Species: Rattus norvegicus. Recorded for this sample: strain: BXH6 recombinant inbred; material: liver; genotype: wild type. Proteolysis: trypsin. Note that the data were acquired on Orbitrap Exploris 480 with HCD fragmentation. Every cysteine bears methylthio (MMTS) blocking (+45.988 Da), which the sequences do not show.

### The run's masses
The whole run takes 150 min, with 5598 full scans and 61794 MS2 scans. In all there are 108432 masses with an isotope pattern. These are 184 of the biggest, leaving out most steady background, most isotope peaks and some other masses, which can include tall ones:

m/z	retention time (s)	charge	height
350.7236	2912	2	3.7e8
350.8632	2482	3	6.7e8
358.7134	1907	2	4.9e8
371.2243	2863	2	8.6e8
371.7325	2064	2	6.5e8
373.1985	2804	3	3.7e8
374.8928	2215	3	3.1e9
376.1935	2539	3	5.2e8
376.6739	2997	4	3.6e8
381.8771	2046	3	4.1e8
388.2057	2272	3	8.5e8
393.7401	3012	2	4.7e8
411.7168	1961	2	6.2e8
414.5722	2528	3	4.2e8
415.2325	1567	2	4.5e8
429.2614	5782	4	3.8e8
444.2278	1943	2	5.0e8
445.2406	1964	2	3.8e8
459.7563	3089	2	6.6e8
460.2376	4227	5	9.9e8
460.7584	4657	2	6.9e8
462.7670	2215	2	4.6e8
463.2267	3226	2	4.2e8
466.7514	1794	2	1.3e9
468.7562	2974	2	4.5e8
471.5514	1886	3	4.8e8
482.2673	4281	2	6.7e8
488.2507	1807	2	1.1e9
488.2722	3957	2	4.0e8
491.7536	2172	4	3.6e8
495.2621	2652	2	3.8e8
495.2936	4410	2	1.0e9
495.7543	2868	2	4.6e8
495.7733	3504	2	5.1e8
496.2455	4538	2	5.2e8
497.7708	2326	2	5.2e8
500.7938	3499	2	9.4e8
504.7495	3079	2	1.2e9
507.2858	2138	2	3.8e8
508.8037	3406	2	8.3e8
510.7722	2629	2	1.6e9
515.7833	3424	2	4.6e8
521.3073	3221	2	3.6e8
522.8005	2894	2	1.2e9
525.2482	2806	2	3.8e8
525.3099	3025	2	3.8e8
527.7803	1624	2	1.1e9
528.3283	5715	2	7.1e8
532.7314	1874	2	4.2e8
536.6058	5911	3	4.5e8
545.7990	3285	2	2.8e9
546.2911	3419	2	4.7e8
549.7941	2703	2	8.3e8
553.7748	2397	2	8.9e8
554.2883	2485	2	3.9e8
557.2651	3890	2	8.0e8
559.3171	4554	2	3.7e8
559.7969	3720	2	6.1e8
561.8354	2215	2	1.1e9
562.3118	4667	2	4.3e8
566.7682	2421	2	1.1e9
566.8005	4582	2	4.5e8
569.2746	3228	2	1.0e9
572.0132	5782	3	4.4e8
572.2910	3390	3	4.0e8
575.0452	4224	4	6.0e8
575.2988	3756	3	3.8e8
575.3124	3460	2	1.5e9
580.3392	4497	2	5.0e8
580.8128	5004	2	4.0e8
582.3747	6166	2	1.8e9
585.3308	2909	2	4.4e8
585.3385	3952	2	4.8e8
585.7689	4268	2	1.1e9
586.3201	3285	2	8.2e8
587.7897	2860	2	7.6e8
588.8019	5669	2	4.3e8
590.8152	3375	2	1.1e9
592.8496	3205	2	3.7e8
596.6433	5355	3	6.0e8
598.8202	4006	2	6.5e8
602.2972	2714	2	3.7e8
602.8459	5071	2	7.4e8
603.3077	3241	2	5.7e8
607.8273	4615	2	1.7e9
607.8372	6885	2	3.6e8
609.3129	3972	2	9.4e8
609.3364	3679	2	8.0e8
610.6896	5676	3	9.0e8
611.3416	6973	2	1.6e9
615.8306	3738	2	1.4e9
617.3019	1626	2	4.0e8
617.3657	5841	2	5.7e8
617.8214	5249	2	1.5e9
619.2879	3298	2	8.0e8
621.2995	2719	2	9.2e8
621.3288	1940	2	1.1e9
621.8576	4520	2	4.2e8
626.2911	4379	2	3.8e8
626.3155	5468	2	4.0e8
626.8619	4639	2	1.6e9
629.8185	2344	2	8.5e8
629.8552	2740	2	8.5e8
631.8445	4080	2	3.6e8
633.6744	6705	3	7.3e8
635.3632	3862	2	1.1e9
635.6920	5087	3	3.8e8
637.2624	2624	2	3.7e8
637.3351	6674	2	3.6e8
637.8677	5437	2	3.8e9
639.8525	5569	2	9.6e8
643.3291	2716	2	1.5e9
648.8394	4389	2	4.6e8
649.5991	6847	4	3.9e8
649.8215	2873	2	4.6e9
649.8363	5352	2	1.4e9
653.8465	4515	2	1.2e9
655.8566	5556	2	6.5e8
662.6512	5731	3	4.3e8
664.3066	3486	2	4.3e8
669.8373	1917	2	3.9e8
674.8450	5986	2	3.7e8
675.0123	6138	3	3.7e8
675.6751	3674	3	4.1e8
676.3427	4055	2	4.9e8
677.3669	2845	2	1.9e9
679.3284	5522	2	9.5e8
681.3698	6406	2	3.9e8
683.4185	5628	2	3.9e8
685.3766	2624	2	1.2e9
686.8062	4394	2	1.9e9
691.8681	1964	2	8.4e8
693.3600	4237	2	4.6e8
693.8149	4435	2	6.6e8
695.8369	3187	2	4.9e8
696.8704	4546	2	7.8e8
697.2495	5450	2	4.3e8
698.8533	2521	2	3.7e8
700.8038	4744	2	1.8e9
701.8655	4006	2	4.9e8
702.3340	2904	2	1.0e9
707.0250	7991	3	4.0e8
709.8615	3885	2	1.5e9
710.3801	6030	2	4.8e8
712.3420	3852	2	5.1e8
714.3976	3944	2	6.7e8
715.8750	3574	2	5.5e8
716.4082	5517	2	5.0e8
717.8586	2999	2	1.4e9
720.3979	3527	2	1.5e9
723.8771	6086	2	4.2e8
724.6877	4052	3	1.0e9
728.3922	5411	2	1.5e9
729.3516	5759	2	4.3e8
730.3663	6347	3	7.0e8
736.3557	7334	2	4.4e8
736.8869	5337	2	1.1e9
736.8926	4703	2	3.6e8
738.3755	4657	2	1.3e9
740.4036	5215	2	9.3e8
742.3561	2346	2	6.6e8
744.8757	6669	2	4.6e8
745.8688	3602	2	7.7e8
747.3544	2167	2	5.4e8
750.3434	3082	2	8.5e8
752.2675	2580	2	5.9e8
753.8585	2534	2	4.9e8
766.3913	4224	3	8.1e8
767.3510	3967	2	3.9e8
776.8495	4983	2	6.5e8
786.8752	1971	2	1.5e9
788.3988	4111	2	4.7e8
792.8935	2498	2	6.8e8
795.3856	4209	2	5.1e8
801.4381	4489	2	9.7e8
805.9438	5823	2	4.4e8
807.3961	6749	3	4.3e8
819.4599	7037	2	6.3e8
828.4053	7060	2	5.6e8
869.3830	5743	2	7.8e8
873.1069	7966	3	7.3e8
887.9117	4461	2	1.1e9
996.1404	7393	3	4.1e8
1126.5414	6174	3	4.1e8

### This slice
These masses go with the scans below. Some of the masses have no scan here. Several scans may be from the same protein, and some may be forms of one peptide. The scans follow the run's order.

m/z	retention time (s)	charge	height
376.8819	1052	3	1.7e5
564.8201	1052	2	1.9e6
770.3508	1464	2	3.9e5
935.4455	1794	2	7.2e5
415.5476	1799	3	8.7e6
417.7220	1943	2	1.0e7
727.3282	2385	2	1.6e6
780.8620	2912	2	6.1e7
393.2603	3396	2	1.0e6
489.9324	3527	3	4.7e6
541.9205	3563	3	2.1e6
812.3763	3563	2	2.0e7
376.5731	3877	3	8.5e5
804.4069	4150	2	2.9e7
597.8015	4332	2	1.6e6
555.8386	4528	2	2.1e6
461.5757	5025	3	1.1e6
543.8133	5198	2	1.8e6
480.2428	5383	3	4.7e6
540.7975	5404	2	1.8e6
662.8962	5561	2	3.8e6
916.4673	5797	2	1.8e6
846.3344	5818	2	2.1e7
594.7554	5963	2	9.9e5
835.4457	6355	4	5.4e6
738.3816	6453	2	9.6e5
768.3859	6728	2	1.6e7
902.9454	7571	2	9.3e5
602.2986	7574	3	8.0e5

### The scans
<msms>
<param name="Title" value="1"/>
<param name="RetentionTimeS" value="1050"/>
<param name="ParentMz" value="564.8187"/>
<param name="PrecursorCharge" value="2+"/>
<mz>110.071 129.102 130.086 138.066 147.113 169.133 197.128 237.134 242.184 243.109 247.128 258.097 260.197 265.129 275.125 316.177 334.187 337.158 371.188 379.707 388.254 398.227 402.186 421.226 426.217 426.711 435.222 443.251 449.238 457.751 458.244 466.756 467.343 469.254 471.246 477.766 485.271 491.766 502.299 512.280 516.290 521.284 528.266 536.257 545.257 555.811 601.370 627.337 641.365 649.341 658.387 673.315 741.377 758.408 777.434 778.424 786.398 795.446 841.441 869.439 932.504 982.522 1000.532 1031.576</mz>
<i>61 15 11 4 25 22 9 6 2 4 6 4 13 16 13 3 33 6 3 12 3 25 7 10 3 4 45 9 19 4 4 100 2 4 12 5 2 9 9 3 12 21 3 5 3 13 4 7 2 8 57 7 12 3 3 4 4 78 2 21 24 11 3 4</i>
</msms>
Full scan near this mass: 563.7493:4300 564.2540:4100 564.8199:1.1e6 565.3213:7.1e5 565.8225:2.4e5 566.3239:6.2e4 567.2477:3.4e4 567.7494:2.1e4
Matched peaks:
ion	m/z
y8^2+	466.756
y7	795.446
immonium H	110.071
y6	658.387
b8^2+	435.222
b3	334.187
y7^2+	398.227
y1	147.113
y8	932.504
a2	169.133
b8	869.439
y1-H2O	129.102
prec-H2O^2+	555.811
HH internal	275.125
y2	260.197
b4	471.246
y9^2+	516.290
b7	741.377
y1-NH3	130.086
b9	982.522
y4	502.299
b9^2+	491.766
a4	443.251
b2	197.128
b6	627.337
VH internal	237.134
HH-CO internal	247.128
b8-NH3^2+	426.711
y7-NH3	778.424
y5	601.370
NQ internal	243.109
y8-NH3^2+	458.244
y9	1031.576
b5	528.266
b3-H2O	316.177
b8-H2O^2+	426.217
b7^2+	371.188
y3	388.254
y6-NH3	641.365
y4-NH3	485.271
y2-H2O	242.184
a8	841.441
Top candidate: PVHHGVNQLK (confidence 0.90) / KLQQEQNLK (confidence 0.05)
The fragments do not clearly separate these candidates.

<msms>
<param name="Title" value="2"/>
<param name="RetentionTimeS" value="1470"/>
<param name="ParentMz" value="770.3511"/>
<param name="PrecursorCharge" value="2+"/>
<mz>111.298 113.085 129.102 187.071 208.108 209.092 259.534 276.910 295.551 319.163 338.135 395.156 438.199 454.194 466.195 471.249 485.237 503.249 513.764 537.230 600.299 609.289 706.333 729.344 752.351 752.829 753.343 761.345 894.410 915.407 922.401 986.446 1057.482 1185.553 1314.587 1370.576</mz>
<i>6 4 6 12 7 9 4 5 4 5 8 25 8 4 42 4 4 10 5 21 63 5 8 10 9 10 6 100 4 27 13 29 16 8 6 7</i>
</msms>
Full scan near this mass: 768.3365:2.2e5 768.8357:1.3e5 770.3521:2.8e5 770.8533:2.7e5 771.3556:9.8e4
Matched peaks:
ion	m/z
prec-H2O^2+	761.345
y6	600.299
b5-NH3	466.195
y10	986.446
y9	915.407
b4-NH3	395.156
b6-NH3	537.230
y11	1057.482
b10-H2O	922.401
EG internal	187.071
y7	729.344
y5	503.249
b2-NH3	209.092
y13	1185.553
b3-NH3	338.135
y15^2+	706.333
b2-H2O	208.108
y1-H2O	129.102
y14	1314.587
y3	319.163
y5-H2O	485.237
PPSGD internal	454.194
Top candidate: QPEGAAAGEEPPSGDK (confidence 0.99)
Source protein: Synapse-associated protein 1 (Syap1, A6K2N4)

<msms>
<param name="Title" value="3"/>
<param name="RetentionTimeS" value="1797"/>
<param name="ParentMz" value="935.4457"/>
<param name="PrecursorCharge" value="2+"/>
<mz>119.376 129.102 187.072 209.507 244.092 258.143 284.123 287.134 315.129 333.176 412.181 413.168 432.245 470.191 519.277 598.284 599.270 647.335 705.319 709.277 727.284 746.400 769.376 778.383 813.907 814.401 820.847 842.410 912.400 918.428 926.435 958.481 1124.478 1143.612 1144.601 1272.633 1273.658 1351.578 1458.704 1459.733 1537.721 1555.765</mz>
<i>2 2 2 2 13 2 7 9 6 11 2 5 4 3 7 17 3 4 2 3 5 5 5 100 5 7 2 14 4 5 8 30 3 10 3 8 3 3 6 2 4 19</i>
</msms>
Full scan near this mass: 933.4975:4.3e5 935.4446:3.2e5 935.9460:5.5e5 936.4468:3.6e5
Matched peaks:
ion	m/z
y15^2+	778.383
y9	958.481
y15	1555.765
PGEEGK internal	598.284
y17^2+	842.410
b3	244.092
y3	333.176
y11	1143.612
a4	287.134
prec-H2O^2+	926.435
y12	1272.633
PGE internal	284.123
y5	519.277
b4	315.129
y14	1458.704
y16^2+	813.907
y15-H2O^2+	769.376
y7	746.400
b8	727.284
PGEE internal	413.168
b10	912.400
y6	647.335
b16	1537.721
y4	432.245
b8-H2O	709.277
b12	1124.478
b5	412.181
y2-H2O	258.143
y1-H2O	129.102
b2	187.072
Top candidate: GEGAPGEEGKPDVQSVGEK (confidence 0.99)
Source protein: Zinc finger CCCH domain-containing protein 18 (Zc3h18, Q6TQE1)

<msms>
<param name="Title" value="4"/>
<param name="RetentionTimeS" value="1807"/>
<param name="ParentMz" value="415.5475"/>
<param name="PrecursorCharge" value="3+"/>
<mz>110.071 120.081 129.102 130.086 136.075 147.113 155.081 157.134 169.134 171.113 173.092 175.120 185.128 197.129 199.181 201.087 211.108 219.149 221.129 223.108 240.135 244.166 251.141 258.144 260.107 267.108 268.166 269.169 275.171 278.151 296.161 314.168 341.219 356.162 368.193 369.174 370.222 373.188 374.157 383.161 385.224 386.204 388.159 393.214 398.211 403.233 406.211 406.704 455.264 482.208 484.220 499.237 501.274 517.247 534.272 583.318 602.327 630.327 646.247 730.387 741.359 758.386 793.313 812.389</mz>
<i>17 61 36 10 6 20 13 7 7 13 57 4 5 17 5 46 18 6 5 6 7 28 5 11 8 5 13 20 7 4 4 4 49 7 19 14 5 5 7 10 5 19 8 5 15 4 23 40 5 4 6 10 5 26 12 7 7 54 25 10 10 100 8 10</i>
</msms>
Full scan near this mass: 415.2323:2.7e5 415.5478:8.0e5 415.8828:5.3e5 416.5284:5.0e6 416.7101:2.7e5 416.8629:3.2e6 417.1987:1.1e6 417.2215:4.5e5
Matched peaks:
ion	m/z
immonium F	120.081
y1-H2O	129.102
y1	147.113
immonium H	110.071
y3	398.211
b3-H2O	268.166
y7	812.389
y1-NH3	130.086
a2	157.134
b2	185.128
Top candidate: LATFPSTENHK (confidence 0.90)
Source protein: 1,5-anhydro-D-fructose reductase (Akr1e2, Q5U1Y4)
Looks chimeric with: SYHEEFNPPK (3+), giving y2 244.166, y3 341.219, b3 388.159, y4 455.264, y5 602.327, b5 646.247, b6 793.313

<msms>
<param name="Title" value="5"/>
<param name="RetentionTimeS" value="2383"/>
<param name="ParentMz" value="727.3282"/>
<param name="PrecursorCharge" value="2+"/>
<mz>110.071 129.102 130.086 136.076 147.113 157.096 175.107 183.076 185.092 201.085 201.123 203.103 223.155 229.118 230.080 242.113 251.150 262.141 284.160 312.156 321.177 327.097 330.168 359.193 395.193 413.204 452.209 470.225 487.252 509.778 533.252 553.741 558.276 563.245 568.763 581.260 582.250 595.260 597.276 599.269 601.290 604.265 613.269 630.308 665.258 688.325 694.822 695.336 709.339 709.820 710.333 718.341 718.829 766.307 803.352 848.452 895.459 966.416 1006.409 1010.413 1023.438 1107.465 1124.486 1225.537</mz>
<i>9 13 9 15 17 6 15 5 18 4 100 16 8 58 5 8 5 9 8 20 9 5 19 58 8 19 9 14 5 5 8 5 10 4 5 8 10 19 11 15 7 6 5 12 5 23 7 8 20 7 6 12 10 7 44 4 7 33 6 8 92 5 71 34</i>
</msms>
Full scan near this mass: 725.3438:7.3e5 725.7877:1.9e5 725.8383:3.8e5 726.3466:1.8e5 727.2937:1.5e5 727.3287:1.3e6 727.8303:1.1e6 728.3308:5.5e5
Matched peaks:
ion	m/z
a2	201.123
y9	1023.438
y10	1124.486
b2	229.118
y3	359.193
y7	803.352
y11	1225.537
y8	966.416
y6	688.325
b3-H2O	312.156
b4-H2O	413.204
b3	330.168
TT-H2O internal	185.092
y1	147.113
TT internal	203.103
TT-CO internal	175.107
immonium Y	136.076
b5-H2O	470.225
y1-H2O	129.102
y2	262.141
y1-NH3	130.086
y5	601.290
y9-NH3	1006.409
y11-H2O^2+	604.265
y4	487.252
y11^2+	613.269
y10-NH3	1107.465
y10-H2O^2+	553.741
Top candidate: DLTTGYDSNQPDK (confidence 0.99)
Source protein: Phosphoglucomutase 2 (Pgm2, F7FLB2)

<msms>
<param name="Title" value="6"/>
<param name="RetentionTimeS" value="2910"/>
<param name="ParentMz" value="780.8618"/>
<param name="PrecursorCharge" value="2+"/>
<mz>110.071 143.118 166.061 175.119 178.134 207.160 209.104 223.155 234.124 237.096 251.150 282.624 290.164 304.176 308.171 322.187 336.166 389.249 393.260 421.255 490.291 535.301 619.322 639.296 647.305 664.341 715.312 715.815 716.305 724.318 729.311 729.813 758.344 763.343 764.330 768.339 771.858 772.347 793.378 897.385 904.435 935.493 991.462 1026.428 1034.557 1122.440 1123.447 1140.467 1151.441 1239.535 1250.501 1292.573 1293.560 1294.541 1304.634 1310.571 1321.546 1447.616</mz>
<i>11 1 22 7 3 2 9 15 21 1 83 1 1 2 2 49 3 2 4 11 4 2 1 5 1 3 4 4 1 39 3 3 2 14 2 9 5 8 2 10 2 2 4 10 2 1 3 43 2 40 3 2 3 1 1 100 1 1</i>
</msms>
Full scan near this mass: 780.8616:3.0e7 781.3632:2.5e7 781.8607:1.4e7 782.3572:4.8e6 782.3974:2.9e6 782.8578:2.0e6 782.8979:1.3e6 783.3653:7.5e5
Matched peaks:
ion	m/z
y11	1310.571
b2	251.150
b3	322.187
y9	1140.467
y10	1239.535
y12^2+	724.318
a2	223.155
b4	421.255
immonium H	110.071
y8	1026.428
y7	897.385
HA internal	209.104
y6	768.339
prec-NH3^2+	772.347
y1	175.119
y5	639.296
prec-H2O^2+	771.858
y12-H2O^2+ isotope	715.815
a4	393.260
y12-H2O^2+	715.312
y9-NH3	1123.447
b6	664.341
b5	535.301
b3-H2O	304.176
HAV internal	308.171
y3	389.249
b7	793.378
y11-H2O	1292.573
Top candidate: LHAVNEEECTTLR (confidence 0.99)
Source protein: Enoyl-CoA delta isomerase 2 (Eci2, Q5XIC0)

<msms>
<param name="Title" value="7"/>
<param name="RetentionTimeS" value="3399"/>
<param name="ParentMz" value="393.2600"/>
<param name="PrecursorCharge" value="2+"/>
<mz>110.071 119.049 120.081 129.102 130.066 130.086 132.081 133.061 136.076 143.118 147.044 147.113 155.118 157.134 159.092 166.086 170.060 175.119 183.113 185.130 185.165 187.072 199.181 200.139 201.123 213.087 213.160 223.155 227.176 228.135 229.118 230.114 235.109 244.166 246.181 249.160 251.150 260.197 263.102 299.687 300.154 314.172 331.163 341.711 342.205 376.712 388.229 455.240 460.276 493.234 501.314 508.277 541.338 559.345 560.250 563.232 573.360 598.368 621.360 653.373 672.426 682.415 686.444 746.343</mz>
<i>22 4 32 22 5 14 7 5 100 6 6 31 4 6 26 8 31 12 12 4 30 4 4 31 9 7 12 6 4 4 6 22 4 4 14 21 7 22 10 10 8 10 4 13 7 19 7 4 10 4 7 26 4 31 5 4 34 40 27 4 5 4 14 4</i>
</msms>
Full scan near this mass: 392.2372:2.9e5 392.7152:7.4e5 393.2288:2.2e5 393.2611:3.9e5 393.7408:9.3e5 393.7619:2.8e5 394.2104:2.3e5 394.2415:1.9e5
Matched peaks:
ion	m/z
y5	573.360
y1	147.113
a2	185.165
y1-H2O	129.102
y2	260.197
y6	686.444
y1-NH3	130.086
b2	213.160
y4	460.276
Top candidate: VLLAELK (confidence 0.85) / something else (confidence 0.15)
Source protein: Protein kinase C delta type (Prkcd, P09215)

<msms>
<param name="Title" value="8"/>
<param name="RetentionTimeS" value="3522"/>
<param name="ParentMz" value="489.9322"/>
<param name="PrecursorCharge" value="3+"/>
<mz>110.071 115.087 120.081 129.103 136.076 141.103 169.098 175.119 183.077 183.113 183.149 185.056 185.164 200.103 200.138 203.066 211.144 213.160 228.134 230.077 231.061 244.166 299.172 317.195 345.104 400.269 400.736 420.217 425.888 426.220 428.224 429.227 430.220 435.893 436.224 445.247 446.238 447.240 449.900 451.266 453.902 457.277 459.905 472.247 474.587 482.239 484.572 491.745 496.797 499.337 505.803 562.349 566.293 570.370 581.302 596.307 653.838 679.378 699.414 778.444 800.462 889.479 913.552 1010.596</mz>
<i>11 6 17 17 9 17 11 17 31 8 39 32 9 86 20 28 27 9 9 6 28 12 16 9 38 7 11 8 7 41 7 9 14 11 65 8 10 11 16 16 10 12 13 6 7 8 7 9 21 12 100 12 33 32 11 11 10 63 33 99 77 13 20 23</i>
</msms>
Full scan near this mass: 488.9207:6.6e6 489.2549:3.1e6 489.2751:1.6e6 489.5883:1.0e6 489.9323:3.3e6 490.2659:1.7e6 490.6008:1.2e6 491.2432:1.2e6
Matched peaks:
ion	m/z
y9^2+	505.803
y7	800.462
b3	345.104
y6	699.414
y5	570.370
b2	231.061
a2	203.066
y9	1010.596
y9-H2O^2+	496.797
y8	913.552
y1-H2O	129.103
y4	499.337
y8^2+	457.277
y10^2+	562.349
y2	244.166
y7^2+	400.736
y3	400.269
Top candidate: DDNLPLTEAVRPK (confidence 0.99)
Source protein: Synapse-associated protein 1 (Syap1, A6K2N4)
Looks chimeric with: AQVLDLYR (2+), giving y1 175.119, b2 200.103, b3 299.172, y3 451.266, y4 566.293, y5 679.378, y6 778.444

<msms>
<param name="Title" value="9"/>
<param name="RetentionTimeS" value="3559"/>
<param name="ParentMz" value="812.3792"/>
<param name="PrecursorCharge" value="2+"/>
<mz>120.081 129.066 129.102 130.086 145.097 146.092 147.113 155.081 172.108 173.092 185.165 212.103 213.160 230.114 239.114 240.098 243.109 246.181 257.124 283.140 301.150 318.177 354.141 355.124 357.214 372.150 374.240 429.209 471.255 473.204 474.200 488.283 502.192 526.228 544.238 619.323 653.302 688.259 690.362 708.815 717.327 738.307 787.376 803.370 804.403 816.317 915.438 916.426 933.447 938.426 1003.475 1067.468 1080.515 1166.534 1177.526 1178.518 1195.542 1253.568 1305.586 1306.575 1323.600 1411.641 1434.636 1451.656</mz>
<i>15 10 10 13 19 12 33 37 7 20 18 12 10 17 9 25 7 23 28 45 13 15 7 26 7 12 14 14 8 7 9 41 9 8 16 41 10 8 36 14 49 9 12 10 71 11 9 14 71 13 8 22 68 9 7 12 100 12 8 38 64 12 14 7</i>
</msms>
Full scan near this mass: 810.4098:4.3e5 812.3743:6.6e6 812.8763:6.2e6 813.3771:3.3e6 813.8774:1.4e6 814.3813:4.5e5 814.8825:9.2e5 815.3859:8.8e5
Matched peaks:
ion	m/z
y10	1195.542
y7	804.403
y8	933.447
y9	1080.515
y11	1323.600
y12-H2O^2+	717.327
b3-H2O	283.140
y4	488.283
y5	619.323
y11-NH3	1306.575
b2-H2O	155.081
y6	690.362
y1	147.113
QQ internal	257.124
y2	246.181
b2	173.092
a2	145.097
TQ internal	230.114
b5	544.238
immonium F	120.081
y3	374.240
y12-NH3	1434.636
y8-NH3	916.426
b4	429.209
y1-NH3	130.086
b3	301.150
y10-NH3	1178.518
QQD internal	372.150
TQ-H2O internal	212.103
y7-NH3	787.376
y11-H2O^2+	653.302
y1-H2O	129.102
prec-H2O^2+	803.370
y8-H2O	915.438
y11-H2O	1305.586
y4-NH3	471.255
b5-H2O	526.228
NQ internal	243.109
y3-NH3	357.214
y10-H2O	1177.526
y12	1451.656
Top candidate: ATQQDFENAMNQVK (confidence 0.99)
Source protein: Enoyl-CoA delta isomerase 2 (Eci2, Q5XIC0)

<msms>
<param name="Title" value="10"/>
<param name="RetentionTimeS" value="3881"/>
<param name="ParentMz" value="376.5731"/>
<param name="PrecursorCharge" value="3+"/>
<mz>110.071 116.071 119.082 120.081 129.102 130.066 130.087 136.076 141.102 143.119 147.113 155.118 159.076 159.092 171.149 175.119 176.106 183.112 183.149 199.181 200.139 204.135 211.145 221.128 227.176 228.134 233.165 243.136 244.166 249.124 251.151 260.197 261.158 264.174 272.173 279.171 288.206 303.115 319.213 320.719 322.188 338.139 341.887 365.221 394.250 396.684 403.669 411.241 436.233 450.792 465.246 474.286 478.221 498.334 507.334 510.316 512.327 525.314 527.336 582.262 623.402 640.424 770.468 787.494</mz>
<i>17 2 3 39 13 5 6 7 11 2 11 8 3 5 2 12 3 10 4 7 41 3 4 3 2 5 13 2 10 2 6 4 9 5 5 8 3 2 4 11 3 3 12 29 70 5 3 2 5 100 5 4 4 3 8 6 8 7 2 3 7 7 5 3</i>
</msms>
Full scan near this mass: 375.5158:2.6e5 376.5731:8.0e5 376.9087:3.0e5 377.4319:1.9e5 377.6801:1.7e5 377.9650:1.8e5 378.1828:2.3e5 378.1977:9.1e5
Matched peaks:
ion	m/z
y7^2+	450.792
y6^2+	394.250
a2	200.139
immonium F	120.081
IF-CO internal	233.165
y1	175.119
y5^2+	320.719
IF internal	261.158
y8^2+	507.334
II-CO internal	199.181
y5	640.424
y5-NH3	623.402
y4-NH3	510.316
y4^2+	264.174
y6-NH3	770.468
b2	228.134
y2	272.173
y6	787.494
y4	527.336
II internal	227.176
Top candidate: NIIFLVRPR (confidence 0.99)
Source protein: Vacuolar protein sorting-associated protein 33A (Vps33a, Q63615)

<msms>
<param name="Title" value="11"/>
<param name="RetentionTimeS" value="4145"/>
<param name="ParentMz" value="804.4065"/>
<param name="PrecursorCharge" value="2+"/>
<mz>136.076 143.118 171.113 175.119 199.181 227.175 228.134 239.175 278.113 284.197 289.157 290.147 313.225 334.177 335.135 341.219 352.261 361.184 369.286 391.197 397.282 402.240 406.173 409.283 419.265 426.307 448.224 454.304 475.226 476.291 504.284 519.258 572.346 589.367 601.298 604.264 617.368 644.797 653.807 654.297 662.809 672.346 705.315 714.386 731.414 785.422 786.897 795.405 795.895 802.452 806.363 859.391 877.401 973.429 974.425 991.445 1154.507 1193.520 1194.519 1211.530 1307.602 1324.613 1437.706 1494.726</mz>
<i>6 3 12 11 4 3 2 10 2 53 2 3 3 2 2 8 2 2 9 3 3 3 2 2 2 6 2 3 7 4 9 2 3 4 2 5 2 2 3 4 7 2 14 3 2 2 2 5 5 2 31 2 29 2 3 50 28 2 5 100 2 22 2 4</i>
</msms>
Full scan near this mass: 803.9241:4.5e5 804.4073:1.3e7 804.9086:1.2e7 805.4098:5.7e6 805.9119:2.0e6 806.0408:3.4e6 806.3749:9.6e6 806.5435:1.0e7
Matched peaks:
ion	m/z
y11	1211.530
b3	284.197
y9	991.445
y7	806.363
y8	877.401
y10	1154.507
y12	1324.613
y6	705.315
b2	171.113
y1	175.119
a4	369.286
GLLG internal	341.219
y12^2+	662.809
y4	475.226
immonium Y	136.076
a5	426.307
y5	604.264
y11-NH3	1194.519
prec-NH3^2+	795.895
prec-H2O^2+	795.405
a6	589.367
y12-NH3^2+	654.297
LL-CO internal	199.181
y14	1494.726
b5	454.304
a2	143.118
b7-NH3	714.386
y2	290.147
b4	397.282
LL internal	227.175
y9-NH3	974.425
y12-H2O^2+	653.807
LGY internal	334.177
y8-H2O	859.391
b6	617.368
y11-H2O	1193.520
y12-NH3	1307.602
y3	361.184
YN internal	278.113
GYNA internal	406.173
b8-NH3	785.422
GYN internal	335.135
b8	802.452
y9-H2O	973.429
b7	731.414
y13	1437.706
Top candidate: IGLLGYNATTENADR (confidence 0.99)
Source protein: Alanine--glyoxylate aminotransferase (Agxt, P09139)

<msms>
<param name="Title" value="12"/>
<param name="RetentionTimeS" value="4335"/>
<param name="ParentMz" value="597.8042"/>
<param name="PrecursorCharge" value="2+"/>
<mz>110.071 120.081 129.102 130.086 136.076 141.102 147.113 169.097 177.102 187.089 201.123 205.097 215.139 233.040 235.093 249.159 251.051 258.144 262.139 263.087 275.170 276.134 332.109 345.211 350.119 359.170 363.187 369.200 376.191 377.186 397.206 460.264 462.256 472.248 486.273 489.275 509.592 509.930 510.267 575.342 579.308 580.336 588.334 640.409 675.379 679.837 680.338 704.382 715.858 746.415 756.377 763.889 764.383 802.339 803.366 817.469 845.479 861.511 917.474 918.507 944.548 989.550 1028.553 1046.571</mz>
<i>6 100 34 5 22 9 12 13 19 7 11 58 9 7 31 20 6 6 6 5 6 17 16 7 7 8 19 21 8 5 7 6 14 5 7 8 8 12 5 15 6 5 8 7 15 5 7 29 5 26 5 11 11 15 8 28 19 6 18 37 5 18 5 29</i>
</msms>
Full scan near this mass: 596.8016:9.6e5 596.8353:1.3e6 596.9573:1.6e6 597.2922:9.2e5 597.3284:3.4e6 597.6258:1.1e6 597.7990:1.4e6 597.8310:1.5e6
Matched peaks:
ion	m/z
y8	746.415
y9	845.479
b3-H2O	332.109
y7	675.379
y4	376.191
y5	489.275
y4-NH3	359.170
b2-H2O	233.040
b3	350.119
b2	251.051
y10	944.548
y5-NH3	472.248
Top candidate: CTVVASVLGSGR (confidence 0.90)
Source protein: NLR family member X1 (Nlrx1, Q5FVQ8)

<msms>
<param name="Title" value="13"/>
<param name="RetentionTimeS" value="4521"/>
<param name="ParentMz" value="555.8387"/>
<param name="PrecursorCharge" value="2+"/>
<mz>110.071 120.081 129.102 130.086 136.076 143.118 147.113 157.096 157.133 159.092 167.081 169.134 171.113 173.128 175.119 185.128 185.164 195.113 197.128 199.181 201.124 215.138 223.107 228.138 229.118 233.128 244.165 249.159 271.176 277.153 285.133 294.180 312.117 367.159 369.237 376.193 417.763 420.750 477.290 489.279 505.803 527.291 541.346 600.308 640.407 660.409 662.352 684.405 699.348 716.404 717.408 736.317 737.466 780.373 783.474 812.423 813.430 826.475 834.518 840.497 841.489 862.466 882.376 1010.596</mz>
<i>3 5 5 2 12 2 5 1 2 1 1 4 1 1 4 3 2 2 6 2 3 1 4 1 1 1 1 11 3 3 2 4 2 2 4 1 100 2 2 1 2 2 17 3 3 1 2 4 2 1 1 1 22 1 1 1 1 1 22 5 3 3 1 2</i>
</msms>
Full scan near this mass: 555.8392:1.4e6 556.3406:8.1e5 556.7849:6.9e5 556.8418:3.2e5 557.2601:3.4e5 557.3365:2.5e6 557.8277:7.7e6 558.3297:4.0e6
Matched peaks:
ion	m/z
y8^2+	417.763
y7	737.466
y8	834.518
y5	541.346
immonium Y	136.076
a2	249.159
PV internal	197.128
y7^2+	369.237
PV-CO internal	169.134
PPV internal	294.180
y1	175.119
y5^2+	271.176
b2	277.153
y6	640.407
PP internal	195.113
GI-CO internal	143.118
GI internal	171.113
Top candidate: LYPPVPGIVR (confidence 0.98)
Source protein: Cytochrome P450 4A10 (Cyp4a10, P08516)

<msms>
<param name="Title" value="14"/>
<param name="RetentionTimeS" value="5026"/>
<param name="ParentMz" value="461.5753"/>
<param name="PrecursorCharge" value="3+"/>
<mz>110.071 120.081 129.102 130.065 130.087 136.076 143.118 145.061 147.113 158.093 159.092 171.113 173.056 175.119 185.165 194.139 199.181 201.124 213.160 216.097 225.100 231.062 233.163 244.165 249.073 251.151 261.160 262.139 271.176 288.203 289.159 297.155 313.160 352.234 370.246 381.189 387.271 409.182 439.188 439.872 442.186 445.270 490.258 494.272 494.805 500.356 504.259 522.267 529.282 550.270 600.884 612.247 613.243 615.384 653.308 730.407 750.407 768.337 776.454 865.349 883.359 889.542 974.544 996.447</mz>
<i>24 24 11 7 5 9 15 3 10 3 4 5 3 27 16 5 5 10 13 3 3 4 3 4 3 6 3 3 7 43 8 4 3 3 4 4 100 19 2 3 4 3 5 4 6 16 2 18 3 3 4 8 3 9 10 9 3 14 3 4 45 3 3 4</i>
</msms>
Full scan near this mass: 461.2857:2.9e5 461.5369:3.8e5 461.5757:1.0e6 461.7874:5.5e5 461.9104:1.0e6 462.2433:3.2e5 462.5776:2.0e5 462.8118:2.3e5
Matched peaks:
ion	m/z
y3	387.271
b8	883.359
y2	288.203
y1	175.119
immonium H	110.071
b4	409.182
b5	522.267
IV-CO internal	185.165
y4	500.356
b7	768.337
IV internal	213.160
b6	653.308
y6	730.407
y5	615.384
y2-NH3	271.176
HL internal	251.151
y3^2+	194.139
DD internal	231.062
a5	494.272
y3-NH3	370.246
b9	996.447
a4	381.189
b8^2+	442.186
b8-H2O	865.349
y8	974.544
a2	145.061
b2	173.056
y1-NH3	158.093
b5-H2O	504.259
Top candidate: DGVHLMDDIVIR (confidence 0.99)
Source protein: 1,5-anhydro-D-fructose reductase (Akr1e2, Q5U1Y4)

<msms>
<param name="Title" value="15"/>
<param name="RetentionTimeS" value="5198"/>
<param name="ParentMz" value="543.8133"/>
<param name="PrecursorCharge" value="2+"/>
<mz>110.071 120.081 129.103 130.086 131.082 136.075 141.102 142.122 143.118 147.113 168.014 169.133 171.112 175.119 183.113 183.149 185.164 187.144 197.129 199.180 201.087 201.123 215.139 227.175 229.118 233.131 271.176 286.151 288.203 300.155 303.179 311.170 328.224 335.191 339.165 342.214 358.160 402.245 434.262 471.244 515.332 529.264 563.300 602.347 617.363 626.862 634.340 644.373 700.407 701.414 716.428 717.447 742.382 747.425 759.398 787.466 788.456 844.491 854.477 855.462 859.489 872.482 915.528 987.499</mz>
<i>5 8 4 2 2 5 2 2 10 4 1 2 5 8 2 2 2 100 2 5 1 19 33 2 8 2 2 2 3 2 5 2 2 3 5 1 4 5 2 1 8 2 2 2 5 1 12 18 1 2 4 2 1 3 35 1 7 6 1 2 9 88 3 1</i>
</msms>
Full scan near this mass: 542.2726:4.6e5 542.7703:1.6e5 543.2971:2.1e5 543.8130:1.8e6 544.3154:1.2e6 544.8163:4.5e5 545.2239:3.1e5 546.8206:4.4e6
Matched peaks:
ion	m/z
a2	187.144
y7	872.482
y6	759.398
b2	215.139
LD-CO internal	201.123
y5	644.373
LD internal	229.118
y4	515.332
y1	175.119
y3	402.245
y2	303.179
IL-CO internal	199.180
LDE internal	358.160
IL internal	227.175
b2-H2O	197.129
b3	328.224
y7-NH3	855.462
y2-NH3	286.151
y7-H2O	854.477
ILDE internal	471.244
Top candidate: TILDELVQR (confidence 0.99)
Source protein: UDP-glucuronosyltransferase 2B17 (Ugt2b17, P08542) (or a close relative)
Looks chimeric with: GLAGAVSELLR (2+), giving b2 171.112, y2 288.203, y5 617.363, y6 716.428, y7 787.466, y8 844.491, y9 915.528

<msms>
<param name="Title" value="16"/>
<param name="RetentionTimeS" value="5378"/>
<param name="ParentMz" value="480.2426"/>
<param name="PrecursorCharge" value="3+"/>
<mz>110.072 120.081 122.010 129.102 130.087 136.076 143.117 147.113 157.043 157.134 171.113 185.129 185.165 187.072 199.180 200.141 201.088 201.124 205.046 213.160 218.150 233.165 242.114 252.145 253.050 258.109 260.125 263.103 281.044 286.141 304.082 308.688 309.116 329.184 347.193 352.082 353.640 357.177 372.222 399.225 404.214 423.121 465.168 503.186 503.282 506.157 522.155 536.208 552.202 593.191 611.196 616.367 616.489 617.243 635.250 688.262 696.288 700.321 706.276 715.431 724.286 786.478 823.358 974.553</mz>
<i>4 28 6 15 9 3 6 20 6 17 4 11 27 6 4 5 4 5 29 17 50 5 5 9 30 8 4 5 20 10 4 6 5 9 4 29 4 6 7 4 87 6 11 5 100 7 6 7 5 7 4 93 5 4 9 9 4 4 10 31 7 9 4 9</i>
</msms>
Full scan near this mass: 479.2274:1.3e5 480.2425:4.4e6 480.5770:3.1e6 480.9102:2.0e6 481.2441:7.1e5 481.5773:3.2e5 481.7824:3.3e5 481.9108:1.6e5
Matched peaks:
ion	m/z
y5	503.282
y6	616.367
y4	404.214
y2	218.150
y7	715.431
a2	253.050
b3	352.082
VL-CO internal	185.165
y1	147.113
b2	281.044
AL-CO internal	157.134
VL internal	213.160
y1-H2O	129.102
b4	465.168
AL internal	185.129
b7-H2O	706.276
VGE internal	286.141
y3-H2O	329.184
y8	786.478
y5^2+	252.145
y10	974.553
y1-NH3	130.087
GEA internal	258.109
b7	724.286
a1	122.010
y6^2+	308.688
GE internal	187.072
AV-CO internal	143.117
VGEA internal	357.177
y2-NH3	201.124
b5	552.202
y2-H2O	200.141
STA-H2O internal	242.114
a7	696.288
LVGE internal	399.225
STA internal	260.125
y3	347.193
EA internal	201.088
b8	823.358
AV internal	171.113
Top candidate: CMALSTAVLVGEAK (confidence 0.99)
Source protein: Methylmalonate-semialdehyde/malonate-semialdehyde dehydrogenase [acylating], mitochondrial (Aldh6a1, Q02253)

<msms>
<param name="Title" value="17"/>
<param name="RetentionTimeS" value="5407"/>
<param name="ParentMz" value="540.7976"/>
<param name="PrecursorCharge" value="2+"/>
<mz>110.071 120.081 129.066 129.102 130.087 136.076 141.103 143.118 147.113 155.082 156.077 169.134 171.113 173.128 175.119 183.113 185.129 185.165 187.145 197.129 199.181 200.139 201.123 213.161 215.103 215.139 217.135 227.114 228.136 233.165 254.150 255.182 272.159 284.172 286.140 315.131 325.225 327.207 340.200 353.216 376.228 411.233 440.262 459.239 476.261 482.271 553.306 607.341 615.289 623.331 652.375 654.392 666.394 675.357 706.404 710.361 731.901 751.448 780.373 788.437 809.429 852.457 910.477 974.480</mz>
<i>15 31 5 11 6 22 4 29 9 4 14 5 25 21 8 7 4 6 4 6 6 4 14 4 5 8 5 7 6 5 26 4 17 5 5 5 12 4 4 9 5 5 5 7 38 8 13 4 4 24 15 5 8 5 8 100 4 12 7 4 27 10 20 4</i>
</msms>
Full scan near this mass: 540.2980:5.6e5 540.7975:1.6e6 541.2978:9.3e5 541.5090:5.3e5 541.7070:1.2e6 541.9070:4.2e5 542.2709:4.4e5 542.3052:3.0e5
Matched peaks:
ion	m/z
y6	710.361
y4	476.261
immonium F	120.081
a2	143.118
y7	809.429
b3-H2O	254.150
b2	171.113
y5	623.331
TV-CO internal	173.128
y8	910.477
b3	272.159
TV internal	201.123
b4-H2O	353.216
LT internal	215.139
y1	175.119
y4-NH3	459.239
TV-H2O internal	183.113
LT-H2O internal	197.129
LT-CO internal	187.145
Top candidate: GLTVSFPFGR (confidence 0.99)
Source protein: Protein RRP5 homolog (Pdcd11, D3ZNI3)

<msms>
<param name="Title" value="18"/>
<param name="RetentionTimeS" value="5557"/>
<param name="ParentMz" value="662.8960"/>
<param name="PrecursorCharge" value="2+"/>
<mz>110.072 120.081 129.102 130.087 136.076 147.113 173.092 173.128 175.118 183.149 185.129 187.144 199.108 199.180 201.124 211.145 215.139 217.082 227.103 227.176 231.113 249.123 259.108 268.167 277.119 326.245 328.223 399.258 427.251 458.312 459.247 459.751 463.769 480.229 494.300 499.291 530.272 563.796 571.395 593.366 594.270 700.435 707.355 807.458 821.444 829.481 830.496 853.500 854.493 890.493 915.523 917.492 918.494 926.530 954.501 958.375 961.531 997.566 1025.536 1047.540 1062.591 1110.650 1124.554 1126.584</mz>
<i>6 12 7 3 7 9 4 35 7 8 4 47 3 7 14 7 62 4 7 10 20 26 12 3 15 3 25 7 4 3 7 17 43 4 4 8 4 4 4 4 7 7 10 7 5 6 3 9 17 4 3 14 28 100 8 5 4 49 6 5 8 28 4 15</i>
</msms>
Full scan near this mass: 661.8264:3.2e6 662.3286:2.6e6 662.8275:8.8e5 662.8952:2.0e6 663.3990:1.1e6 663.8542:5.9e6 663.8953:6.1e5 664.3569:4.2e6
Matched peaks:
ion	m/z
y8	926.530
b2	215.139
y9	997.566
a2	187.144
y8^2+	463.769
y10	1110.650
b3	328.223
LI internal	227.176
y9^2+	499.291
y6	700.435
b4	399.258
LI-CO internal	199.180
PE internal	227.103
y1	175.118
y7	829.481
y5	571.395
IA internal	185.129
PE-CO internal	199.108
y4	458.312
Top candidate: TLIAPEELALVR (confidence 0.99)
Source protein: Small ribosomal subunit protein mS29 (Dap3, A0A0G2K264)
Looks chimeric with: EFEPLLNWM(ox)K (2+), giving y1 147.113, b2 277.119, y3 480.229, y4 594.270, y5 707.355, y7 917.492

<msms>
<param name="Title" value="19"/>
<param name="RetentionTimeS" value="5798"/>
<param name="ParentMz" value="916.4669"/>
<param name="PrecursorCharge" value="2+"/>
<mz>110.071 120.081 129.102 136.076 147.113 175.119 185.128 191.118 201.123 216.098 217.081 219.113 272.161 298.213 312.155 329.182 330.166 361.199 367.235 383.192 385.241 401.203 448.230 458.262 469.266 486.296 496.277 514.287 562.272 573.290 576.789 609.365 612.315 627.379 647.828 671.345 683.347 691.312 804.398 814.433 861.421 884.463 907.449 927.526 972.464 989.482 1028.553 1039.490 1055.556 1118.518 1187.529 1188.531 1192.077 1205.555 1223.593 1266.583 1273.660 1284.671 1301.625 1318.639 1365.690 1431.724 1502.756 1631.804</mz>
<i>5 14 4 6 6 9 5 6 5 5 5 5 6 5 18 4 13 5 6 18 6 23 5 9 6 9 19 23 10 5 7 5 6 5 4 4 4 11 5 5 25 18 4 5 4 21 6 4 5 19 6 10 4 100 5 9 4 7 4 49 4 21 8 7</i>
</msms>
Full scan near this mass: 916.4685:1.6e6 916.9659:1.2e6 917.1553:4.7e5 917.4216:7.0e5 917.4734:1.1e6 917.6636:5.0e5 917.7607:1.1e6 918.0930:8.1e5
Matched peaks:
ion	m/z
y10	1205.555
y11	1318.639
y7	861.421
b5	514.287
b4	401.203
y12	1431.724
y8	989.482
y9	1118.518
b5-H2O	496.277
b4-H2O	383.192
b3-H2O	312.155
b3	330.166
y5	691.312
y4	562.272
y10-NH3	1188.531
y1	175.119
a5	486.296
y13	1502.756
SLA internal	272.161
y6	804.398
LA internal	185.128
b2	217.081
LAL internal	298.213
y3	448.230
SL internal	201.123
b6-H2O	609.365
y2	361.199
prec-H2O^2+	907.449
Top candidate: ESLALISEQGLENSWR (confidence 0.99)
Source protein: Alanine--glyoxylate aminotransferase (Agxt, P09139)

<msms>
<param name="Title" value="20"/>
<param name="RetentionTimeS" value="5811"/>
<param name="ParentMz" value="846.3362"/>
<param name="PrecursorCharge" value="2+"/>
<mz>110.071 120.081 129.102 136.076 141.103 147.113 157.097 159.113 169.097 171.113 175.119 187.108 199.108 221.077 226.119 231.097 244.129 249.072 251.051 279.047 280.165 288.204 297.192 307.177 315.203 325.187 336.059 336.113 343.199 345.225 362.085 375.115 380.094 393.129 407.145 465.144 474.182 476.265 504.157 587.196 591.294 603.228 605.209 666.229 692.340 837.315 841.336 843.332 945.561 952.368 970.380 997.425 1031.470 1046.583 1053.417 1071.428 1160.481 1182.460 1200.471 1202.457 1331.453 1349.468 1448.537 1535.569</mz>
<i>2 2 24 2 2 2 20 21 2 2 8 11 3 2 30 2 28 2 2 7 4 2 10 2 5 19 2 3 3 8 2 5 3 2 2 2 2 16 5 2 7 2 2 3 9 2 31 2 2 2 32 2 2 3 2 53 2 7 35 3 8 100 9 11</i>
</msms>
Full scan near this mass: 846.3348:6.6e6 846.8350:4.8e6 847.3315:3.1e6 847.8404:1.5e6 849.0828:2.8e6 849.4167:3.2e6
Matched peaks:
ion	m/z
y11	1349.468
y9	1071.428
y10	1200.471
y8	970.380
y7	841.336
b3-H2O	226.119
b3	244.129
a2	129.102
VS-CO internal	159.113
b2	157.097
b4-H2O	325.187
y4	476.265
VS internal	187.108
y13	1535.569
y6	692.340
y12	1448.537
y11-H2O	1331.453
y1	175.119
y3	345.225
CE internal	279.047
y5	591.294
y10-H2O	1182.460
a4	315.203
b4	343.199
y11-H2O^2+	666.229
CET internal	380.094
GL internal	171.113
y8-H2O	952.368
VC-CO internal	221.077
VC internal	249.072
y9-H2O	1053.417
b6-H2O	603.228
CT internal	251.051
y2	288.204
ET internal	231.097
CET-H2O internal	362.085
b5-H2O	474.182
VS-H2O internal	169.097
SVCE internal	465.144
Top candidate: GVSVCETECTDMGLR (confidence 0.99)
Source protein: Mitochondrial amidoxime reducing component 2 (Mtarc2, O88994)

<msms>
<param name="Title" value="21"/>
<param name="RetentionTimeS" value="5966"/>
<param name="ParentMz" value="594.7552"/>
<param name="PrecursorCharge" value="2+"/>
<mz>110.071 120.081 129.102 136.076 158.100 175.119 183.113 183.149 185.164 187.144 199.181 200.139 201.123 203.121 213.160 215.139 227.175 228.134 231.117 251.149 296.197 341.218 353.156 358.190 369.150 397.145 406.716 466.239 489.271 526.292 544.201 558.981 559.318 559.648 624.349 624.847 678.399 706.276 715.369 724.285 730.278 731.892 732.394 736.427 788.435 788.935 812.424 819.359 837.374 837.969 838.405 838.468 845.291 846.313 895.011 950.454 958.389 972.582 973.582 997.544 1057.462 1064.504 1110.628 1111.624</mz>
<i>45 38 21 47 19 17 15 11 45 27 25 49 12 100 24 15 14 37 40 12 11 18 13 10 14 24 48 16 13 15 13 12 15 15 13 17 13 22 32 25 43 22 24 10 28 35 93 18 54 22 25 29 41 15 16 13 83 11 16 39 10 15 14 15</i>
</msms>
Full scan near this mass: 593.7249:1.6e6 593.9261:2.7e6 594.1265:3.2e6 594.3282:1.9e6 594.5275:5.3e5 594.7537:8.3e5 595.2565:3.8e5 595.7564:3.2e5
Matched peaks:
ion	m/z
a2	203.121
y7	958.389
immonium Y	136.076
y5	730.278
b2	231.117
y1	175.119
y4	544.201
y8	1057.462
Top candidate: MVLDWCYGR (confidence 0.99)
Source protein: NLR family member X1 (Nlrx1, Q5FVQ8)

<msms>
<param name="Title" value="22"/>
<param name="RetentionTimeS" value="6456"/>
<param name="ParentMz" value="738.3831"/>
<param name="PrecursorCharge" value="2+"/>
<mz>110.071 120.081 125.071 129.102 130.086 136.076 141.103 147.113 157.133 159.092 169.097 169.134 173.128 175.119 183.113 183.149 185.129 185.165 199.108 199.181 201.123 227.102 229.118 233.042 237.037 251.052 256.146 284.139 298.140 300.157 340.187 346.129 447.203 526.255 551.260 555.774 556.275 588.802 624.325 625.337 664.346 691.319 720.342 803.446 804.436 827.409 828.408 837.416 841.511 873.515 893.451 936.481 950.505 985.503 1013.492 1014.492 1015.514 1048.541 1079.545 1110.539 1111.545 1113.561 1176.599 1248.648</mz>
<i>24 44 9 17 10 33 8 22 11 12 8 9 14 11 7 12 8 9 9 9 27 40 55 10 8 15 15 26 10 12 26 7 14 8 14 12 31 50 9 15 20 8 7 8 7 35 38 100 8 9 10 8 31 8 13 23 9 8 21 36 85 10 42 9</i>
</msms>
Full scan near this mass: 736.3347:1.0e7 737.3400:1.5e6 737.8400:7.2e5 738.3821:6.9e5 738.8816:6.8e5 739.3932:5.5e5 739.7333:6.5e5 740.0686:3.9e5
Matched peaks:
ion	m/z
y7	837.416
b2	229.118
y10^2+	588.802
immonium F	120.081
y10	1176.599
y8	950.505
a2	201.123
PEL internal	340.187
y1	147.113
y9	1079.545
y1-H2O	129.102
y5	625.337
b3	300.157
y1-NH3	130.086
APE internal	298.140
y11^2+	624.325
b5	526.255
Top candidate: LDAPELPDFSMLK (confidence 0.90)
Source protein: Vacuolar protein sorting-associated protein 33B (Vps33b, Q63616)

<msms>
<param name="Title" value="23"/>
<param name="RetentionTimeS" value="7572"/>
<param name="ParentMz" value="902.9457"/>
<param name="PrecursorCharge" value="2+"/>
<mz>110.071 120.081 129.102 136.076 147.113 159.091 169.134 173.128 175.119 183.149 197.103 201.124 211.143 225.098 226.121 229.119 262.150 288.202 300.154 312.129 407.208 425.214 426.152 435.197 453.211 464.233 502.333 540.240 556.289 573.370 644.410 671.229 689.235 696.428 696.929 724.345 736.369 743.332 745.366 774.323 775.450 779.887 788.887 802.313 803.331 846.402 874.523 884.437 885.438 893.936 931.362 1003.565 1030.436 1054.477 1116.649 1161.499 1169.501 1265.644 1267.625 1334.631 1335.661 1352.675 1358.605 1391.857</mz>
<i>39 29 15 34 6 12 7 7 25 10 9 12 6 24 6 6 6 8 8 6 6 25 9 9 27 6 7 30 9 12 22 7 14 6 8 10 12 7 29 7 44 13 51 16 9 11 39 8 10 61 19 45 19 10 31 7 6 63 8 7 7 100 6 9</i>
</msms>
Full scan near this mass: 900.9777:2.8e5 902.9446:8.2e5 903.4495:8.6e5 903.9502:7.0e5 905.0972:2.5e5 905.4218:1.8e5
Matched peaks:
ion	m/z
y12	1352.675
y11	1265.644
prec-H2O^2+	893.936
y14^2+	788.887
y9	1003.565
y7	775.450
immonium H	110.071
y8	874.523
y10	1116.649
b5	540.240
y13^2+	745.366
b4	453.211
a4	425.214
y1	175.119
SH internal	225.098
y6	644.410
b8	931.362
b9	1030.436
b7	802.313
b6	689.235
y14-H2O^2+	779.887
y5	573.370
a2	201.124
y13-H2O^2+	736.369
y15^2+	846.402
b4-H2O	435.197
SH-CO internal	197.103
y2	288.202
b6-H2O	671.229
a7	774.323
y4	502.333
y12-NH3	1335.661
b2	229.119
SHS internal	312.129
Top candidate: LDSHSCLEVMAATLLR (confidence 0.99)
Source protein: Aminopeptidase B (Rnpep, O09175)

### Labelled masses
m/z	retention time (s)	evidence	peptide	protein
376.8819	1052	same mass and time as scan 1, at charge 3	PVHHGVNQLK	-
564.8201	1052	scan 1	PVHHGVNQLK	-
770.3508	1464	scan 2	QPEGAAAGEEPPSGDK	Syap1
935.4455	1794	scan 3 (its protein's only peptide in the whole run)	GEGAPGEEGKPDVQSVGEK	Zc3h18 (rests on one peptide)
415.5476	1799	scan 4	LATFPSTENHK	Akr1e2
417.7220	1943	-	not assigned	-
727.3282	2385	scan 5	DLTTGYDSNQPDK	Pgm2
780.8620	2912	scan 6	LHAVNEEECTTLR	Eci2
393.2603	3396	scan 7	VLLAELK	Prkcd
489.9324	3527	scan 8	DDNLPLTEAVRPK	Syap1
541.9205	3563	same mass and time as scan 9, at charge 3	ATQQDFENAMNQVK	Eci2
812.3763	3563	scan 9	ATQQDFENAMNQVK	Eci2
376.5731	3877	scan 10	NIIFLVRPR	Vps33a
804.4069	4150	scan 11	IGLLGYNATTENADR	Agxt
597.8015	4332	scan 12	CTVVASVLGSGR	Nlrx1
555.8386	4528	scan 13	LYPPVPGIVR	Cyp4a10
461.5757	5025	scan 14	DGVHLMDDIVIR	Akr1e2
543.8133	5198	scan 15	TILDELVQR	Ugt2b17 (or a close relative)
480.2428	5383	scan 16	CMALSTAVLVGEAK	Aldh6a1
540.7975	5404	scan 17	GLTVSFPFGR	Pdcd11
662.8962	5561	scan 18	TLIAPEELALVR	Dap3
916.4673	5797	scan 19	ESLALISEQGLENSWR	Agxt
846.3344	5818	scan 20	GVSVCETECTDMGLR	Mtarc2
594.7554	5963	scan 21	MVLDWCYGR	Nlrx1
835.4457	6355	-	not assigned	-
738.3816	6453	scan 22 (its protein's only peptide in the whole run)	LDAPELPDFSMLK	Vps33b (rests on one peptide)
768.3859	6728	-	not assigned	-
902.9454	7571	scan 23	LDSHSCLEVMAATLLR	Rnpep
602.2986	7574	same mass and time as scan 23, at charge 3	LDSHSCLEVMAATLLR	Rnpep

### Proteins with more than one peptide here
- Scans 2 and 8: 2 peptides of Synapse-associated protein 1 (Syap1, A6K2N4). These scans cover residues 13-28 and 244-256 of its 360 residues.
- Scans 4 and 14: 2 peptides of 1,5-anhydro-D-fructose reductase (Akr1e2, Q5U1Y4). These scans cover residues 209-220 and 283-293 of its 301 residues.
- Scans 6 and 9: 2 peptides of Enoyl-CoA delta isomerase 2 (Eci2, Q5XIC0). These scans cover residues 36-49 and 357-369 of its 391 residues.
- Scans 11 and 19: 2 peptides of Alanine--glyoxylate aminotransferase (Agxt, P09139). These scans cover residues 296-311 and 383-397 of its 414 residues.
- Scans 12 and 21: 2 peptides of NLR family member X1 (Nlrx1, Q5FVQ8). These scans cover residues 177-185 and 711-722 of its 973 residues.